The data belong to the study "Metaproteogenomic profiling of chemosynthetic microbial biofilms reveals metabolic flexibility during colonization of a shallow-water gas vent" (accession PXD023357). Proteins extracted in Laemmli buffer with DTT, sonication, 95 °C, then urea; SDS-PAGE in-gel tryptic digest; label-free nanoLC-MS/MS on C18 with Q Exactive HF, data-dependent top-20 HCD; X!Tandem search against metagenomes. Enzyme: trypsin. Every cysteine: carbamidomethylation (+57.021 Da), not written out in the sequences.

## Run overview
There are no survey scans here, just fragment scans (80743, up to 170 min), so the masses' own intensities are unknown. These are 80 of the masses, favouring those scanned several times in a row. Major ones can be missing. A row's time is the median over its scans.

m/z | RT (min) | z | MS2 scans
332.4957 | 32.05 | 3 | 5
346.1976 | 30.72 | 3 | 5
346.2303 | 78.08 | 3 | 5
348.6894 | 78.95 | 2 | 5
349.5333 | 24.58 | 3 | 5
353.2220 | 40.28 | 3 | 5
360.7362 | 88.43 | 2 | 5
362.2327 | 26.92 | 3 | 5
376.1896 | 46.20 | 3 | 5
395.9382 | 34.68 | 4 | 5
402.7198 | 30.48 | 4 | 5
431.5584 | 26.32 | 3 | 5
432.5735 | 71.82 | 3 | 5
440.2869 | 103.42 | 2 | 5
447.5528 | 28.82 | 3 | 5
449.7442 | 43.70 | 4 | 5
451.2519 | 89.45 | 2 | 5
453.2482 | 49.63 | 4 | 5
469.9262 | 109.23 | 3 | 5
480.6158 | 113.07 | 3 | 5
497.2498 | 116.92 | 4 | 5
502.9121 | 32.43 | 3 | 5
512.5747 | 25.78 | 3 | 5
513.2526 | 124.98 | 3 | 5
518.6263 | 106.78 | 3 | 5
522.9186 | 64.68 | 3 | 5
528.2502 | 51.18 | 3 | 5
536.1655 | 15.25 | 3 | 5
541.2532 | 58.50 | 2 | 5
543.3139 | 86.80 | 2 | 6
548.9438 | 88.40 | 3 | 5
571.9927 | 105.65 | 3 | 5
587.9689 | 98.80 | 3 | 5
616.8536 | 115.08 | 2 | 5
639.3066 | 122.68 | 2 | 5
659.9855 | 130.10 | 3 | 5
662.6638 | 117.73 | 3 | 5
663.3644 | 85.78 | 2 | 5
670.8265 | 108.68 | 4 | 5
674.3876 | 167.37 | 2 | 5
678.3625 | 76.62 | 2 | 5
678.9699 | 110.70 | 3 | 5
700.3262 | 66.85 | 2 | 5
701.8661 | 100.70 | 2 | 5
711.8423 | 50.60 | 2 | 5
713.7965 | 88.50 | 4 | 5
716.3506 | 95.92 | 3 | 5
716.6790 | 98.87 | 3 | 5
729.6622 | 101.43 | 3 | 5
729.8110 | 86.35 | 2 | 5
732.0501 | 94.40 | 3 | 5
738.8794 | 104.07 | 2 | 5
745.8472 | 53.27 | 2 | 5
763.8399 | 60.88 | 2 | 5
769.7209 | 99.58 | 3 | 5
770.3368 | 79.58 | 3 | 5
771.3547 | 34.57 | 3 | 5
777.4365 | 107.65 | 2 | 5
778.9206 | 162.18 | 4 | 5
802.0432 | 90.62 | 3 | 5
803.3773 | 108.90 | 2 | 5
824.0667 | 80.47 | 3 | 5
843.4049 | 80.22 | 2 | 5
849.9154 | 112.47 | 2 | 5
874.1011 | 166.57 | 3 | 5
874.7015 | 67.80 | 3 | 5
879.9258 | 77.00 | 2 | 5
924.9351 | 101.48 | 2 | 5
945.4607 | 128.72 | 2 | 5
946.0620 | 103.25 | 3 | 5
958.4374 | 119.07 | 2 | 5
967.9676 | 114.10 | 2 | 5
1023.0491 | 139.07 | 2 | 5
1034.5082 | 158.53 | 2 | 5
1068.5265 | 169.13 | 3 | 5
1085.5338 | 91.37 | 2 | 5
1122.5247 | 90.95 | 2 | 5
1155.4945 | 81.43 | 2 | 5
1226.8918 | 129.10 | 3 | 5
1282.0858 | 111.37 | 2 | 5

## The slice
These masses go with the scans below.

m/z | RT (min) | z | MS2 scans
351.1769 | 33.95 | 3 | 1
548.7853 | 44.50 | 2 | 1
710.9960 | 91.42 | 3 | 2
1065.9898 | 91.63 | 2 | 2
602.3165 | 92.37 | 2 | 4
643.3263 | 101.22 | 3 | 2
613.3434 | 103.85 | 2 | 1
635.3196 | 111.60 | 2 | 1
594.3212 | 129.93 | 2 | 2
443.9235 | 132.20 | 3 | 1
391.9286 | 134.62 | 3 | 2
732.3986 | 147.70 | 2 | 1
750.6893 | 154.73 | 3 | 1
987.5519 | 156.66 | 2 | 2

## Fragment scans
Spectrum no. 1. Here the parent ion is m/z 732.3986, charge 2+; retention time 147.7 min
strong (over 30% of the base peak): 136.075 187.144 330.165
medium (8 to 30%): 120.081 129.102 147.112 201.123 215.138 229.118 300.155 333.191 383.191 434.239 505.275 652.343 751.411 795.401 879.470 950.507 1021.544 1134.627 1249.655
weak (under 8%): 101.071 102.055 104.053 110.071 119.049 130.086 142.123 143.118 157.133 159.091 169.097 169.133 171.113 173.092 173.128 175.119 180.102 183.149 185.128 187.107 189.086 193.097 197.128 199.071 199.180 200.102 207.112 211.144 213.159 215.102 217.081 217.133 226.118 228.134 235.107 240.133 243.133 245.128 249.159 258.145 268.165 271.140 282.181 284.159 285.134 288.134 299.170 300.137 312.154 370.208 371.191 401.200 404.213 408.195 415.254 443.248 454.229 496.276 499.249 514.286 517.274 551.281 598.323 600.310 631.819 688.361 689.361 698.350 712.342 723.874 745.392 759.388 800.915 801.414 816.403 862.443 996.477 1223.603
Labelled peaks: -
Best match: unidentified

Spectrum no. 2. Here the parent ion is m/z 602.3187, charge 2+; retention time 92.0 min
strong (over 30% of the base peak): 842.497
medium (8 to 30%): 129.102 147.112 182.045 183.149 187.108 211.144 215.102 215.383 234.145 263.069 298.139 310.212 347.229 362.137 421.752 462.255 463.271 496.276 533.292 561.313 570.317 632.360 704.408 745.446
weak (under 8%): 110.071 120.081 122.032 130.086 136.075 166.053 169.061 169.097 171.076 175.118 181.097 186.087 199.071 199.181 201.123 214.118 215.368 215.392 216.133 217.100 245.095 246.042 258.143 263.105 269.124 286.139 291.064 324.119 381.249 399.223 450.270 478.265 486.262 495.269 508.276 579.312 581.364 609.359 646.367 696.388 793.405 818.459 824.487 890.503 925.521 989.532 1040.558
Labelled peaks: y1 +K 147.112; y2 +S 234.145; y3 +L 347.229; y4 +D 462.255; y5 +A 533.292; y6 +V 632.360; y7 +L 745.446; y8 +P 842.497; y8^2+ 421.752; y9 +M[Oxidation] 989.532; y9^2+ 495.269; b2 +VD 215.102; b3 +M[Oxidation] 362.137; y1-H2O 129.102; y1-NH3 130.086; y2-H2O 216.133; y5-H2O^2+ 258.143; y8-H2O 824.487; y9-CH4SO^2+ 463.271; y9-H2O^2+ 486.262; y10-CH4SO 1040.558; b3-CH4SO 298.139; b5-CH4SO 508.276; b8-CH4SO 793.405; a2 187.108; precursor-CH4SO^2+ 570.317; PL-CO internal 183.149; LS internal 201.123; PL internal 211.144; M[Oxidation]P-CO internal 217.100; M[Oxidation]P internal 245.095; DM[Oxidation] internal 263.069; VAD internal 286.139; PLV internal 310.212; PLVA internal 381.249; LVAD internal 399.223; PLVAD internal 496.276; PLVADL internal 609.359
Best match: VDM[Oxidation]PLVADLSK 99%

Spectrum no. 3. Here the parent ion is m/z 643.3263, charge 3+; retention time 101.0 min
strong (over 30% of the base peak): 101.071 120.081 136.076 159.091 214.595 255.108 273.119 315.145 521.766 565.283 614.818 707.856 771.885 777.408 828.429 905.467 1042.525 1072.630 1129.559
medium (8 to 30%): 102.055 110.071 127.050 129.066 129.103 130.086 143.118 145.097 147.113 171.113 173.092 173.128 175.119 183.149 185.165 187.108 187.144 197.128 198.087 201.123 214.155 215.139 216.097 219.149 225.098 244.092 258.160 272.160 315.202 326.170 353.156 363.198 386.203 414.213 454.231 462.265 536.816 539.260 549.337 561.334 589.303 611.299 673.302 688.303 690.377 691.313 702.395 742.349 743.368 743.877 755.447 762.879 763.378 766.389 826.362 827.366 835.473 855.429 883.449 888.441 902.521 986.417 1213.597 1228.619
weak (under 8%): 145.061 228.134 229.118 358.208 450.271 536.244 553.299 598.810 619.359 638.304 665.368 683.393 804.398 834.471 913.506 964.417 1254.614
Labelled peaks: y1 +R 175.119; y3 +TS 363.198; y4 +V 462.265; y5 +V 561.334; y6 +E 690.377; y7 +S 777.408; y8 +Q 905.467; y9 +H 1042.525; y9^2+ 521.766; y10 +S 1129.559; y10^2+ 565.283; y11 +V 1228.619; y11^2+ 614.818; y12^2+ +W 707.856; y13^2+ +A 743.368; y14^2+ +G 771.885; y15^2+ +I 828.429; b2 +GS 145.061; b3 +Q 273.119; b4 +I 386.203; y8-NH3 888.441; y14-H2O^2+ 762.879; y14-NH3^2+ 763.378; y16-H2O^2+ 883.449; b2-H2O 127.050; b3-H2O 255.108; a4 358.208; GA internal 129.066; IG-CO internal 143.118; IG internal 171.113; VT-CO internal 173.128; VS internal 187.108; SQ-H2O internal 198.087; VT internal 201.123; SQ internal 216.097; SH internal 225.098; EV internal 229.118; GAW internal 315.145; SHQ internal 353.156; GAWV internal 414.213; immonium Q 101.071; immonium E 102.055; immonium H 110.071; immonium W 159.091
Best match: GSQIGAWVSHQSEVVTSR 99%

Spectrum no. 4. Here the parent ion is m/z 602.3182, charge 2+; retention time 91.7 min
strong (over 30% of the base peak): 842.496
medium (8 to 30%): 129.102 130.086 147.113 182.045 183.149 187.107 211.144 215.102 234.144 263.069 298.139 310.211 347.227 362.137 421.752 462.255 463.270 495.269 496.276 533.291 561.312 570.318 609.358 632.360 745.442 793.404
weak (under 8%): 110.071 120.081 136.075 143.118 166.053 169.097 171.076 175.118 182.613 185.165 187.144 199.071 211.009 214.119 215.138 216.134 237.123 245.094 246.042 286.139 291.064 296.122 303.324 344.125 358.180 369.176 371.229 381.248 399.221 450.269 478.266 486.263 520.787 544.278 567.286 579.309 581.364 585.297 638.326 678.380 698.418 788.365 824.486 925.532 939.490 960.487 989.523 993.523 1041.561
The same precursor as scan 2 and at about the same time. Recurring here: scan 2's y4, y5, y6, y7, y8, y8^2+, y9 and y9^2+.
Labelled peaks: y1 +K 147.113; y2 +S 234.144; y3 +L 347.227; y4 +D 462.255; y5 +A 533.291; y6 +V 632.360; y7 +L 745.442; y8 +P 842.496; y8^2+ 421.752; y9 +M[Oxidation] 989.523; y9^2+ 495.269; b2 +VD 215.102; b3 +M[Oxidation] 362.137; y1-H2O 129.102; y1-NH3 130.086; y2-H2O 216.134; y8-H2O 824.486; y9-CH4SO 925.532; y9-CH4SO^2+ 463.270; y9-H2O^2+ 486.263; b3-CH4SO 298.139; b3-H2O 344.125; b7-CH4SO 678.380; b8-CH4SO 793.404; b10-CH4SO 993.523; a2 187.107; precursor-CH4SO^2+ 570.318; PL-CO internal 183.149; PL internal 211.144; M[Oxidation]P internal 245.094; DM[Oxidation] internal 263.069; VAD internal 286.139; PLV internal 310.211; M[Oxidation]PL internal 358.180; PLVA internal 381.248; LVAD internal 399.221; PLVAD internal 496.276; PLVADL internal 609.358
Best match: VDM[Oxidation]PLVADLSK 99%

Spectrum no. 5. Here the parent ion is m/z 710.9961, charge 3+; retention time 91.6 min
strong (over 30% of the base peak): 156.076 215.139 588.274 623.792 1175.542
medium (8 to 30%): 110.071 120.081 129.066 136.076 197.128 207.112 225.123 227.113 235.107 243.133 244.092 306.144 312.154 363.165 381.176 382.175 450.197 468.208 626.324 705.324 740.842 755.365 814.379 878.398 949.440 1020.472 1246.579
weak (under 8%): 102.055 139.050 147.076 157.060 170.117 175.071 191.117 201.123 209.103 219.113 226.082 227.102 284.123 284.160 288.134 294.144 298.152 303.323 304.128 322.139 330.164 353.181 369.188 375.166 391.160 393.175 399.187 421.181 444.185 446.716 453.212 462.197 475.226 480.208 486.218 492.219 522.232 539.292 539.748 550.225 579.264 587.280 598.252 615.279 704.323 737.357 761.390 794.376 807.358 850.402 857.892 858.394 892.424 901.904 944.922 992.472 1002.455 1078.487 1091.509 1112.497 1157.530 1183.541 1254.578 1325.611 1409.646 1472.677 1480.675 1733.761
Labelled peaks: y1 +H 156.076; y2 +A 227.113; y3 +A 298.152; y4 +A 369.188; y6 +GL 539.292; y7 +S 626.324; y8 +E 755.365; y9 +H 892.424; y9^2+ 446.716; y10 +G 949.440; y10^2+ 475.226; y11 +E 1078.487; y11^2+ 539.748; y12 +P 1175.542; y12^2+ 588.274; y13 +A 1246.579; y13^2+ 623.792; y14 +Y 1409.646; y14^2+ 705.324; y15 +A 1480.675; y15^2+ 740.842; y16^2+ +F 814.379; y17^2+ +S 857.892; y19^2+ +SS 944.922; b2 +EI 243.133; b3 +S 330.164; y2-H2O 209.103; y8-H2O 737.357; y12-H2O 1157.530; y12-H2O^2+ 579.264; b2-H2O 225.123; b3-H2O 312.154; b4-H2O 399.187; b5-H2O 486.218; b7-H2O 704.323; a1 102.055; a2 215.139; SS-CO internal 147.076; SS-H2O internal 157.060; SS internal 175.071; FA-CO internal 191.117; IS internal 201.123; SF-CO internal 207.112; FA internal 219.113; PE internal 227.102; SF internal 235.107; PEG internal 284.123; SFA-H2O internal 288.134; SSF-H2O internal 304.128; SFA internal 306.144; SSF internal 322.139; FAY internal 382.175; SSFA internal 393.175; PEGH internal 421.181; FAYA internal 453.212; PEGHE internal 550.225; immonium H 110.071; immonium F 120.081; immonium Y 136.076; y17^2+ isotope 858.394
Best match: EISSSFAYAPEGHESGLAAAH 99%

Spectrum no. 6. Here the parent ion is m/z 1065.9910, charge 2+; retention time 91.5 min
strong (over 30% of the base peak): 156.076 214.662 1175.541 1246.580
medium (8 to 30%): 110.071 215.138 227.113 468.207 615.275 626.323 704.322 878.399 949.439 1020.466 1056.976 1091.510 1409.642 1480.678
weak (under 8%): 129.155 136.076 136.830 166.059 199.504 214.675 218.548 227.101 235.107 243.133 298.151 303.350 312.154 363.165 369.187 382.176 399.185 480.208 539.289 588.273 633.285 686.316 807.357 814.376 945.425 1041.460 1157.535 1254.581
Same neutral mass as scan 5, in a different charge state and at about the same time. The peaks in common include that scan's y7, y10, y12, y12^2+, y13, y14, y15 and y16^2+.
Labelled peaks: y1 +H 156.076; y2 +A 227.113; y3 +A 298.151; y4 +A 369.187; y6 +GL 539.289; y7 +S 626.323; y10 +GHE 949.439; y12 +PE 1175.541; y12^2+ 588.273; y13 +A 1246.580; y14 +Y 1409.642; y15 +A 1480.678; y16^2+ +F 814.376; b2 +EI 243.133; y12-H2O 1157.535; b3-H2O 312.154; b4-H2O 399.185; b6-H2O 633.285; b7-H2O 704.322; a2 215.138; precursor-H2O^2+ 1056.976; PE internal 227.101; SF internal 235.107; FAY internal 382.176; immonium H 110.071; immonium Y 136.076
Best match: EISSSFAYAPEGHESGLAAAH 99%

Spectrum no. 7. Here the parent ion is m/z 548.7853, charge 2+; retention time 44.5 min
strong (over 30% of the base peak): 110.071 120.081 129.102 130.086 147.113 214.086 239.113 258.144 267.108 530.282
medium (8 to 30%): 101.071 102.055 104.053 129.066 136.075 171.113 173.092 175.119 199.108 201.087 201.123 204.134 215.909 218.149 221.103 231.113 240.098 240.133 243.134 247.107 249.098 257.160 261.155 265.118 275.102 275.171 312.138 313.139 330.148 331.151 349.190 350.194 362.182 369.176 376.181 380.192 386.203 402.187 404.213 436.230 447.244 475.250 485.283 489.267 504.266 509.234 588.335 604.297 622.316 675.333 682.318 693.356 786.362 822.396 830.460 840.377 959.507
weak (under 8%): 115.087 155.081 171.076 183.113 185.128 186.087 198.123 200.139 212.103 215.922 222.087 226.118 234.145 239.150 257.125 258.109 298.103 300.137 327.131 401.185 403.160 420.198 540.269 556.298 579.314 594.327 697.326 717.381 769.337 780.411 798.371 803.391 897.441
Labelled peaks: y1 +K 147.113; y2 +A 218.149; y4 +QE 475.250; y5 +L 588.335; y6 +E 717.381; y7 +I 830.460; y8 +E 959.507; b2 +HE 267.108; b3 +I 380.192; b4 +E 509.234; b5 +L 622.316; y1-H2O 129.102; y1-NH3 130.086; y2-H2O 200.139; y2-NH3 201.123; b2-H2O 249.098; b3-H2O 362.182; a2 239.113; a5 594.327; precursor-NH3^2+ 540.269; immonium Q 101.071; immonium E 102.055; immonium H 110.071
Best match: HEIELQEAK 99%

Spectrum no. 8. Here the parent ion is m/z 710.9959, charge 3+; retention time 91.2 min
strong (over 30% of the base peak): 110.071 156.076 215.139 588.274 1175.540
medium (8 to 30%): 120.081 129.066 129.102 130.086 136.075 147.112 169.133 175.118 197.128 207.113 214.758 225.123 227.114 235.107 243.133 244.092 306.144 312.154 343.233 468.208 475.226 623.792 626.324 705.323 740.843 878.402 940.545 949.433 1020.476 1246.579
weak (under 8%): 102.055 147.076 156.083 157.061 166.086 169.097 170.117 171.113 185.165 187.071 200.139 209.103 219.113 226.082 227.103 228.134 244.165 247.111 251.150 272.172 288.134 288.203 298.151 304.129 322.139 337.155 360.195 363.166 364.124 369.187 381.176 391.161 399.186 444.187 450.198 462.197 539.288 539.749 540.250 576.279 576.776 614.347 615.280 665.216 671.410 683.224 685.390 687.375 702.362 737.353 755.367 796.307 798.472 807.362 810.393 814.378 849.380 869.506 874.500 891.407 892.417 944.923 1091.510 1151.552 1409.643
Same precursor as scan 5 and at about the same time. The peaks in common include scan 5's y12^2+, y13, y13^2+, y14, y14^2+, y15^2+, y16^2+ and y19^2+.
Labelled peaks: y1 +H 156.076; y2 +A 227.114; y3 +A 298.151; y4 +A 369.187; y6 +GL 539.288; y7 +S 626.324; y8 +E 755.367; y9 +H 892.417; y10^2+ +G 475.226; y11^2+ +E 539.749; y12 +P 1175.540; y12^2+ 588.274; y13 +A 1246.579; y13^2+ 623.792; y14 +Y 1409.643; y14^2+ 705.323; y15^2+ +A 740.843; y16^2+ +F 814.378; y19^2+ +SSS 944.923; b2 +EI 243.133; y2-H2O 209.103; y8-H2O 737.353; b2-H2O 225.123; b3-H2O 312.154; b4-H2O 399.186; a1 102.055; a2 215.139; AP internal 169.097; GL internal 171.113; EG internal 187.071; SF-CO internal 207.113; FA internal 219.113; PE internal 227.103; SF internal 235.107; SFA-H2O internal 288.134; SSF-H2O internal 304.129; SFA internal 306.144; SSF internal 322.139; immonium H 110.071; immonium F 120.081; immonium Y 136.075; y11^2+ isotope 540.250
Best match: EISSSFAYAPEGHESGLAAAH 99%

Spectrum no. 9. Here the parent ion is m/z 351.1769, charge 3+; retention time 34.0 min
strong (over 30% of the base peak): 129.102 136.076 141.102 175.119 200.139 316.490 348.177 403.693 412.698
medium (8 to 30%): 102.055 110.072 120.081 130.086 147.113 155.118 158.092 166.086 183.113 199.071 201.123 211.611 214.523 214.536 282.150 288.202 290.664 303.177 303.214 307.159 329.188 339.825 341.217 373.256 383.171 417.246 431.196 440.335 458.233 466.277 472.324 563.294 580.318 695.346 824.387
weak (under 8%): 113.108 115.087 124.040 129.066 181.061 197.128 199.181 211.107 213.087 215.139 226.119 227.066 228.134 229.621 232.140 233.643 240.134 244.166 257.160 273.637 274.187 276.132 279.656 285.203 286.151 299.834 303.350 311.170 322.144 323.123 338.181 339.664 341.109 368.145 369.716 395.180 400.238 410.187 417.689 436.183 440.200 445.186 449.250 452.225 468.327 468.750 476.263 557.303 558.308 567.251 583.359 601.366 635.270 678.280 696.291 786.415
Labelled peaks: y1 +K 147.113; y2 +R 303.214; y3 +Y 466.277; y3^2+ 233.643; y4 +N 580.318; y4^2+ 290.664; y5 +D 695.346; y5^2+ 348.177; y6 +E 824.387; y6^2+ 412.698; b2 +NI 228.134; y1-H2O 129.102; y1-NH3 130.086; y2-H2O 285.203; y3-NH3 449.250; y4-NH3 563.294; y4-NH3^2+ 282.150; y5-NH3^2+ 339.664; y6-H2O^2+ 403.693; b2-NH3 211.107; a2 200.139; immonium E 102.055; immonium Y 136.076
Best match: NIEDNYRK 99%

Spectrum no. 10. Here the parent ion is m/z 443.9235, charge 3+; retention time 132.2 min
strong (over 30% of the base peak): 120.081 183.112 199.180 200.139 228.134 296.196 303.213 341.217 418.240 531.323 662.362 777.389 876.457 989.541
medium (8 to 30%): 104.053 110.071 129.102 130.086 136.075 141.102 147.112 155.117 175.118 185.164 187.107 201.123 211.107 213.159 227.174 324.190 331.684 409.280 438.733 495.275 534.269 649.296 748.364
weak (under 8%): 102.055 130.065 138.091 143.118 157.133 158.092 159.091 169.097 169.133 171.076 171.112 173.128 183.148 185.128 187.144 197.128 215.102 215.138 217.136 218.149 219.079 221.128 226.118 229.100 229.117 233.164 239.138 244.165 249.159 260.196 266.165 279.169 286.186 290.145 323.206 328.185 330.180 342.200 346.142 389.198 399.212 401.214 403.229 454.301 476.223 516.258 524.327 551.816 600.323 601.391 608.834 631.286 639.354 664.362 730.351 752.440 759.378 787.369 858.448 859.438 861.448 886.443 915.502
Labelled peaks: y1 +K 147.112; y2 +R 303.213; y3 +D 418.240; y4 +I 531.323; y4^2+ 266.165; y5 +M 662.362; y5^2+ 331.684; y6 +D 777.389; y6^2+ 389.198; y7 +V 876.457; y7^2+ 438.733; y8 +I 989.541; y8^2+ 495.275; y9^2+ +L 551.816; y10^2+ +N 608.834; b2 +IN 228.134; b3 +L 341.217; b4 +I 454.301; y1-H2O 129.102; y1-NH3 130.086; y2-NH3 286.186; y3-NH3 401.214; y6-H2O 759.378; y7-H2O 858.448; y7-NH3 859.438; y10-NH3^2+ 600.323; b2-NH3 211.107; b3-H2O 323.206; b3-NH3 324.190; a2 200.139; IV-CO internal 185.164; VD-CO internal 187.107; LI-CO internal 199.180; ID-CO internal 201.123; IV internal 213.159; VD internal 215.102; LI internal 227.174; ID internal 229.117; IVD internal 328.185; VDM internal 346.142; MIDR internal 516.258; immonium M 104.053
Best match: INLIVDMIDRK 99%
Further peaks fit a co-eluting peptide: IGMLYLDHVLR (3+), giving b2 171.112; y1 175.118; y4 524.327; y5 639.354; y6 752.440; y7 915.502

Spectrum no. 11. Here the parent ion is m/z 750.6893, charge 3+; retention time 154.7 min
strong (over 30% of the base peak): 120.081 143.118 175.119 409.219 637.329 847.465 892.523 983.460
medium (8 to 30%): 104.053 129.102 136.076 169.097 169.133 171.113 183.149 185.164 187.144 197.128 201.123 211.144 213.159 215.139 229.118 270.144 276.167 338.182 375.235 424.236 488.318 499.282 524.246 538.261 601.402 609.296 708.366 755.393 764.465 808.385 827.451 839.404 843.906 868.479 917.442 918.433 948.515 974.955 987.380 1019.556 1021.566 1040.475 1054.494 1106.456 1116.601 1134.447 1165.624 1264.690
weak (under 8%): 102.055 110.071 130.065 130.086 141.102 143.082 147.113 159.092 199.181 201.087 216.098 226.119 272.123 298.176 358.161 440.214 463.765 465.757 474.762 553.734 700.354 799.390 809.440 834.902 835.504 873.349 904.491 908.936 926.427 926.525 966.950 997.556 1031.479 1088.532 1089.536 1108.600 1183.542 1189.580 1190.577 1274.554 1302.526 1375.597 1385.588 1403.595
Labelled peaks: y1 +R 175.119; y3 +YA 409.219; y4 +D 524.246; y5 +L 637.329; y7 +PL 847.465; y7^2+ 424.236; y8 +T 948.515; y8^2+ 474.762; y14^2+ 808.385; y15^2+ +A 843.906; y16^2+ +F 917.442; y17^2+ +D 974.955; y18^2+ +M 1040.475; b2 +GL 171.113; b13 1403.595; y8-H2O^2+ 465.757; y14-H2O^2+ 799.390; y15-H2O^2+ 834.902; y16-NH3^2+ 908.936; y18-H2O^2+ 1031.479; b13-H2O 1385.588; a2 143.118; a13 1375.597; AA internal 143.082; PL-CO internal 183.149; LD-CO internal 201.123; PL internal 211.144; LD internal 229.118; immonium M 104.053; immonium F 120.081; immonium Y 136.076
Best match: GLMDFAAENFPSTPLLDYAR and a sodium ion in place of a proton (+21.982 Da), position not fixed by the fragments 90%

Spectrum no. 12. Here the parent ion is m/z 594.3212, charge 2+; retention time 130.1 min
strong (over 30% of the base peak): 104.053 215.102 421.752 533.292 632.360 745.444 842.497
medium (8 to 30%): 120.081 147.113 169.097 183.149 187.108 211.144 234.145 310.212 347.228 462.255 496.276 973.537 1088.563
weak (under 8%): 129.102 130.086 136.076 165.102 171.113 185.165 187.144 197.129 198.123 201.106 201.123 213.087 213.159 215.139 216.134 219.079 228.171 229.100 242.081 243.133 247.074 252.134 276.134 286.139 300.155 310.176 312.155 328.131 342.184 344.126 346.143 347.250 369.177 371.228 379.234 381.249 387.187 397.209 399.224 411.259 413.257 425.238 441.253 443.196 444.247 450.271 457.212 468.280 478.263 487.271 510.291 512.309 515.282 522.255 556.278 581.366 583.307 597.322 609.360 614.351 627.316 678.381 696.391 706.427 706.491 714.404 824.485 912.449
Against scan 4, the neutral mass is about 15.99 Da lighter. The peaks in common include scan 4's y2, y3, y4, y5, y6, y7, y8 and y8^2+. Shifted by that mass, divided by the ion's charge: scan 4's b3 to 346.143, y9 to 973.537, y9^2+ to 487.271.
Labelled peaks: y1 +K 147.113; y2 +S 234.145; y3 +L 347.228; y4 +D 462.255; y5 +A 533.292; y6 +V 632.360; y7 +L 745.444; y8 +P 842.497; y8^2+ 421.752; y9 +M 973.537; y9^2+ 487.271; y10 +D 1088.563; b2 +VD 215.102; b3 +M 346.143; b4 +P 443.196; b5 +L 556.278; y1-H2O 129.102; y1-NH3 130.086; y2-H2O 216.134; y4-H2O 444.247; y5-H2O 515.282; y6-H2O 614.351; y8-H2O 824.485; y9-H2O^2+ 478.263; b3-H2O 328.131; a2 187.108; VA internal 171.113; PL-CO internal 183.149; LV-CO internal 185.165; MP-CO internal 201.106; LS internal 201.123; PL internal 211.144; LV internal 213.159; DM-CO internal 219.079; MP internal 229.100; DM internal 247.074; VAD internal 286.139; ADL internal 300.155; PLV internal 310.212; MPL internal 342.184; DMP internal 344.126; PLVA internal 381.249; ADLS internal 387.187; LVAD internal 399.224; MPLV internal 441.253; DMPL internal 457.212; PLVAD internal 496.276; PLVADL internal 609.360; immonium M 104.053
Best match: VDMPLVADLSK 99%

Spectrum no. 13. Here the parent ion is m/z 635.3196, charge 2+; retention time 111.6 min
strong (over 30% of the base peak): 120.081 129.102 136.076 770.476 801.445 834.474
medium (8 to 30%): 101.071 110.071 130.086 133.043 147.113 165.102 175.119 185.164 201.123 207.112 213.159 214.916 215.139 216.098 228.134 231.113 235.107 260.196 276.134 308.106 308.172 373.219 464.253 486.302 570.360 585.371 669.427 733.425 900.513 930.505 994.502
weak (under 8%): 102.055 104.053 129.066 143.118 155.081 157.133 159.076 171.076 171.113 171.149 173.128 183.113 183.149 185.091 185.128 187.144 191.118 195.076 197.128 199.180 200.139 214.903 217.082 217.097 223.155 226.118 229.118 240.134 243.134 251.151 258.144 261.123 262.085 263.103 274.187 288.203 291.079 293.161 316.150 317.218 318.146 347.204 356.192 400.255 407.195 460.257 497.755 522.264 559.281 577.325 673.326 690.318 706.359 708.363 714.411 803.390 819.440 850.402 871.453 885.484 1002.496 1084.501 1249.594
Labelled peaks: y1 +K 147.113; y2 +L 260.196; y3 +G 317.218; y4 +M[Oxidation] 464.253; y7 +VGL 733.425; y8 +T 834.474; y9 +C 994.502; y9^2+ 497.755; b2 +GA 129.066; b3 +F 276.134; y1-H2O 129.102; y1-NH3 130.086; y4-CH4SO 400.255; y6-CH4SO 570.360; y7-CH4SO 669.427; y8-CH4SO 770.476; y9-CH4SO 930.505; a2 101.071; TVG-H2O internal 240.134; TVG internal 258.144; GLM[Oxidation] internal 318.146; immonium M 104.053; immonium F 120.081; immonium C(cam) 133.043
Best match: GAFCTVGLM[Oxidation]GLK 99%

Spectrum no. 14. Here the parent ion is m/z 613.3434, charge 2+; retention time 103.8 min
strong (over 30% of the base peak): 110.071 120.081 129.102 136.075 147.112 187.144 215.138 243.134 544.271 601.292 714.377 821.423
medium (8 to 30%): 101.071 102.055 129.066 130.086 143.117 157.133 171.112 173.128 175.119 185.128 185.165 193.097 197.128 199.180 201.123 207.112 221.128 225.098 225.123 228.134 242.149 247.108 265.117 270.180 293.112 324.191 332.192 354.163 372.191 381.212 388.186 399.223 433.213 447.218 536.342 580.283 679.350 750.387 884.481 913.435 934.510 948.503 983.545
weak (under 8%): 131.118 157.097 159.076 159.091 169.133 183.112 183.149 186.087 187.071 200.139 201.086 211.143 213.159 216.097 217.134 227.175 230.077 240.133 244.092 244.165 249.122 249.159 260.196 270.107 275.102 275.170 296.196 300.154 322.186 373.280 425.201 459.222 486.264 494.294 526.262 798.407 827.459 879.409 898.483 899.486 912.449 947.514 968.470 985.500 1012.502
Labelled peaks: y1 +K 147.112; y3 +AG 275.170; y4 +G 332.192; y5 +N[Deamidated] 447.218; y6 +P 544.271; y7 +G 601.292; y8 +L 714.377; y9 +L 827.459; y10 +G 884.481; y11 +V 983.545; b2 +EI 243.134; b4 +VG 399.223; y1-H2O 129.102; y1-NH3 130.086; b2-H2O 225.123; b3-H2O 324.191; b4-H2O 381.212; b5-H2O 494.294; a1 102.055; a2 215.138; GAG internal 186.087; N[Deamidated]GA internal 244.092; GPN[Deamidated] internal 270.107; IVG internal 270.180
Best match: EIVGLLGPN[Deamidated]GAGK 98%

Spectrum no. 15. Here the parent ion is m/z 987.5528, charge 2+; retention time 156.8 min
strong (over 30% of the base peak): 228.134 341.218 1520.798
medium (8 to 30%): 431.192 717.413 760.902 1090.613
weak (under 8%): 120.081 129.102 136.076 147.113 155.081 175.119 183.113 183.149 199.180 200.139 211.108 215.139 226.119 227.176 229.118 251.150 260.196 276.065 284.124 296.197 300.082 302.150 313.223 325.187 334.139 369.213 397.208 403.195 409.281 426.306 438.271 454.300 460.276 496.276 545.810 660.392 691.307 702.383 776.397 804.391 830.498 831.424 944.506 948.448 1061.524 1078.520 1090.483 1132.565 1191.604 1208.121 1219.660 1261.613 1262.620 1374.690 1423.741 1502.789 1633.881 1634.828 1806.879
Labelled peaks: -
Best match: none found

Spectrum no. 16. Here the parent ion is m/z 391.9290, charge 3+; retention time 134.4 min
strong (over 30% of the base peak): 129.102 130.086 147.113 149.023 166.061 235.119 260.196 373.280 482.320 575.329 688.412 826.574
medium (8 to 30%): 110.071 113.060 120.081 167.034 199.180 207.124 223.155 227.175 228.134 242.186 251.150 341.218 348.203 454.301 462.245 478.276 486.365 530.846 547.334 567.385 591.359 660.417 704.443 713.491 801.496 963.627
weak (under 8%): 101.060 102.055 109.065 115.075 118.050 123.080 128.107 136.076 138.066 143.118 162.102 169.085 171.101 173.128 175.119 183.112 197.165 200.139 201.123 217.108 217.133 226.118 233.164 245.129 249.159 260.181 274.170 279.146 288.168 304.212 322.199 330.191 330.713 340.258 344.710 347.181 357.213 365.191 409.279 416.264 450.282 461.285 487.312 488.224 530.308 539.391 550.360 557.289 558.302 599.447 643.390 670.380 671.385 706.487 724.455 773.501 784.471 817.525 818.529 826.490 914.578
Labelled peaks: y1 +K 147.113; y2 +L 260.196; y3 +L 373.280; y4 +L 486.365; y5 +I 599.447; y6 +N 713.491; y7 +I 826.574; y8 +H 963.627; y8^2+ 482.320; y9^2+ +P 530.846; b3 +IPH 348.203; b4 +I 461.285; b5 +N 575.329; b5^2+ 288.168; b6 +I 688.412; b6^2+ 344.710; b7 +L 801.496; b8 +L 914.578; y1-H2O 129.102; y1-NH3 130.086; y2-H2O 242.186; b3-H2O 330.191; b5-NH3 558.302; b6-NH3 671.385; b7-NH3 784.471; a5 547.334; a6 660.417; a7 773.501; IL-CO internal 199.180; IN-CO internal 200.139; PH-CO internal 207.124; HI-CO internal 223.155; IL internal 227.175; IN internal 228.134; PH internal 235.119; HI internal 251.150; ILL internal 340.258; INI internal 341.218; HIN internal 365.191; INIL internal 454.301; PHIN internal 462.245; HINI internal 478.276; immonium H 110.071
Best match: IPHINILLLK 99%

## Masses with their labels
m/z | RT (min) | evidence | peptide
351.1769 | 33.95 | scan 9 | NIEDNYRK
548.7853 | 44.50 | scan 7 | HEIELQEAK
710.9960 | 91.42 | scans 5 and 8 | EISSSFAYAPEGHESGLAAAH
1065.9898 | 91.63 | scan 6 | EISSSFAYAPEGHESGLAAAH
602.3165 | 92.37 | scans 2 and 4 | VDM[Oxidation]PLVADLSK
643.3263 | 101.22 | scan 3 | GSQIGAWVSHQSEVVTSR
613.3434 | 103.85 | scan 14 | EIVGLLGPN[Deamidated]GAGK
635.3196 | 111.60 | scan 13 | GAFCTVGLM[Oxidation]GLK
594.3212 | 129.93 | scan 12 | VDMPLVADLSK
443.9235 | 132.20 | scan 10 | INLIVDMIDRK
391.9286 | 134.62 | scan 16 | IPHINILLLK
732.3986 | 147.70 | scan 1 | unknown
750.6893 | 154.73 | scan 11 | GLMDFAAENFPSTPLLDYAR and a sodium ion in place of a proton (+21.982 Da), position not fixed by the fragments
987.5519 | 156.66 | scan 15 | unknown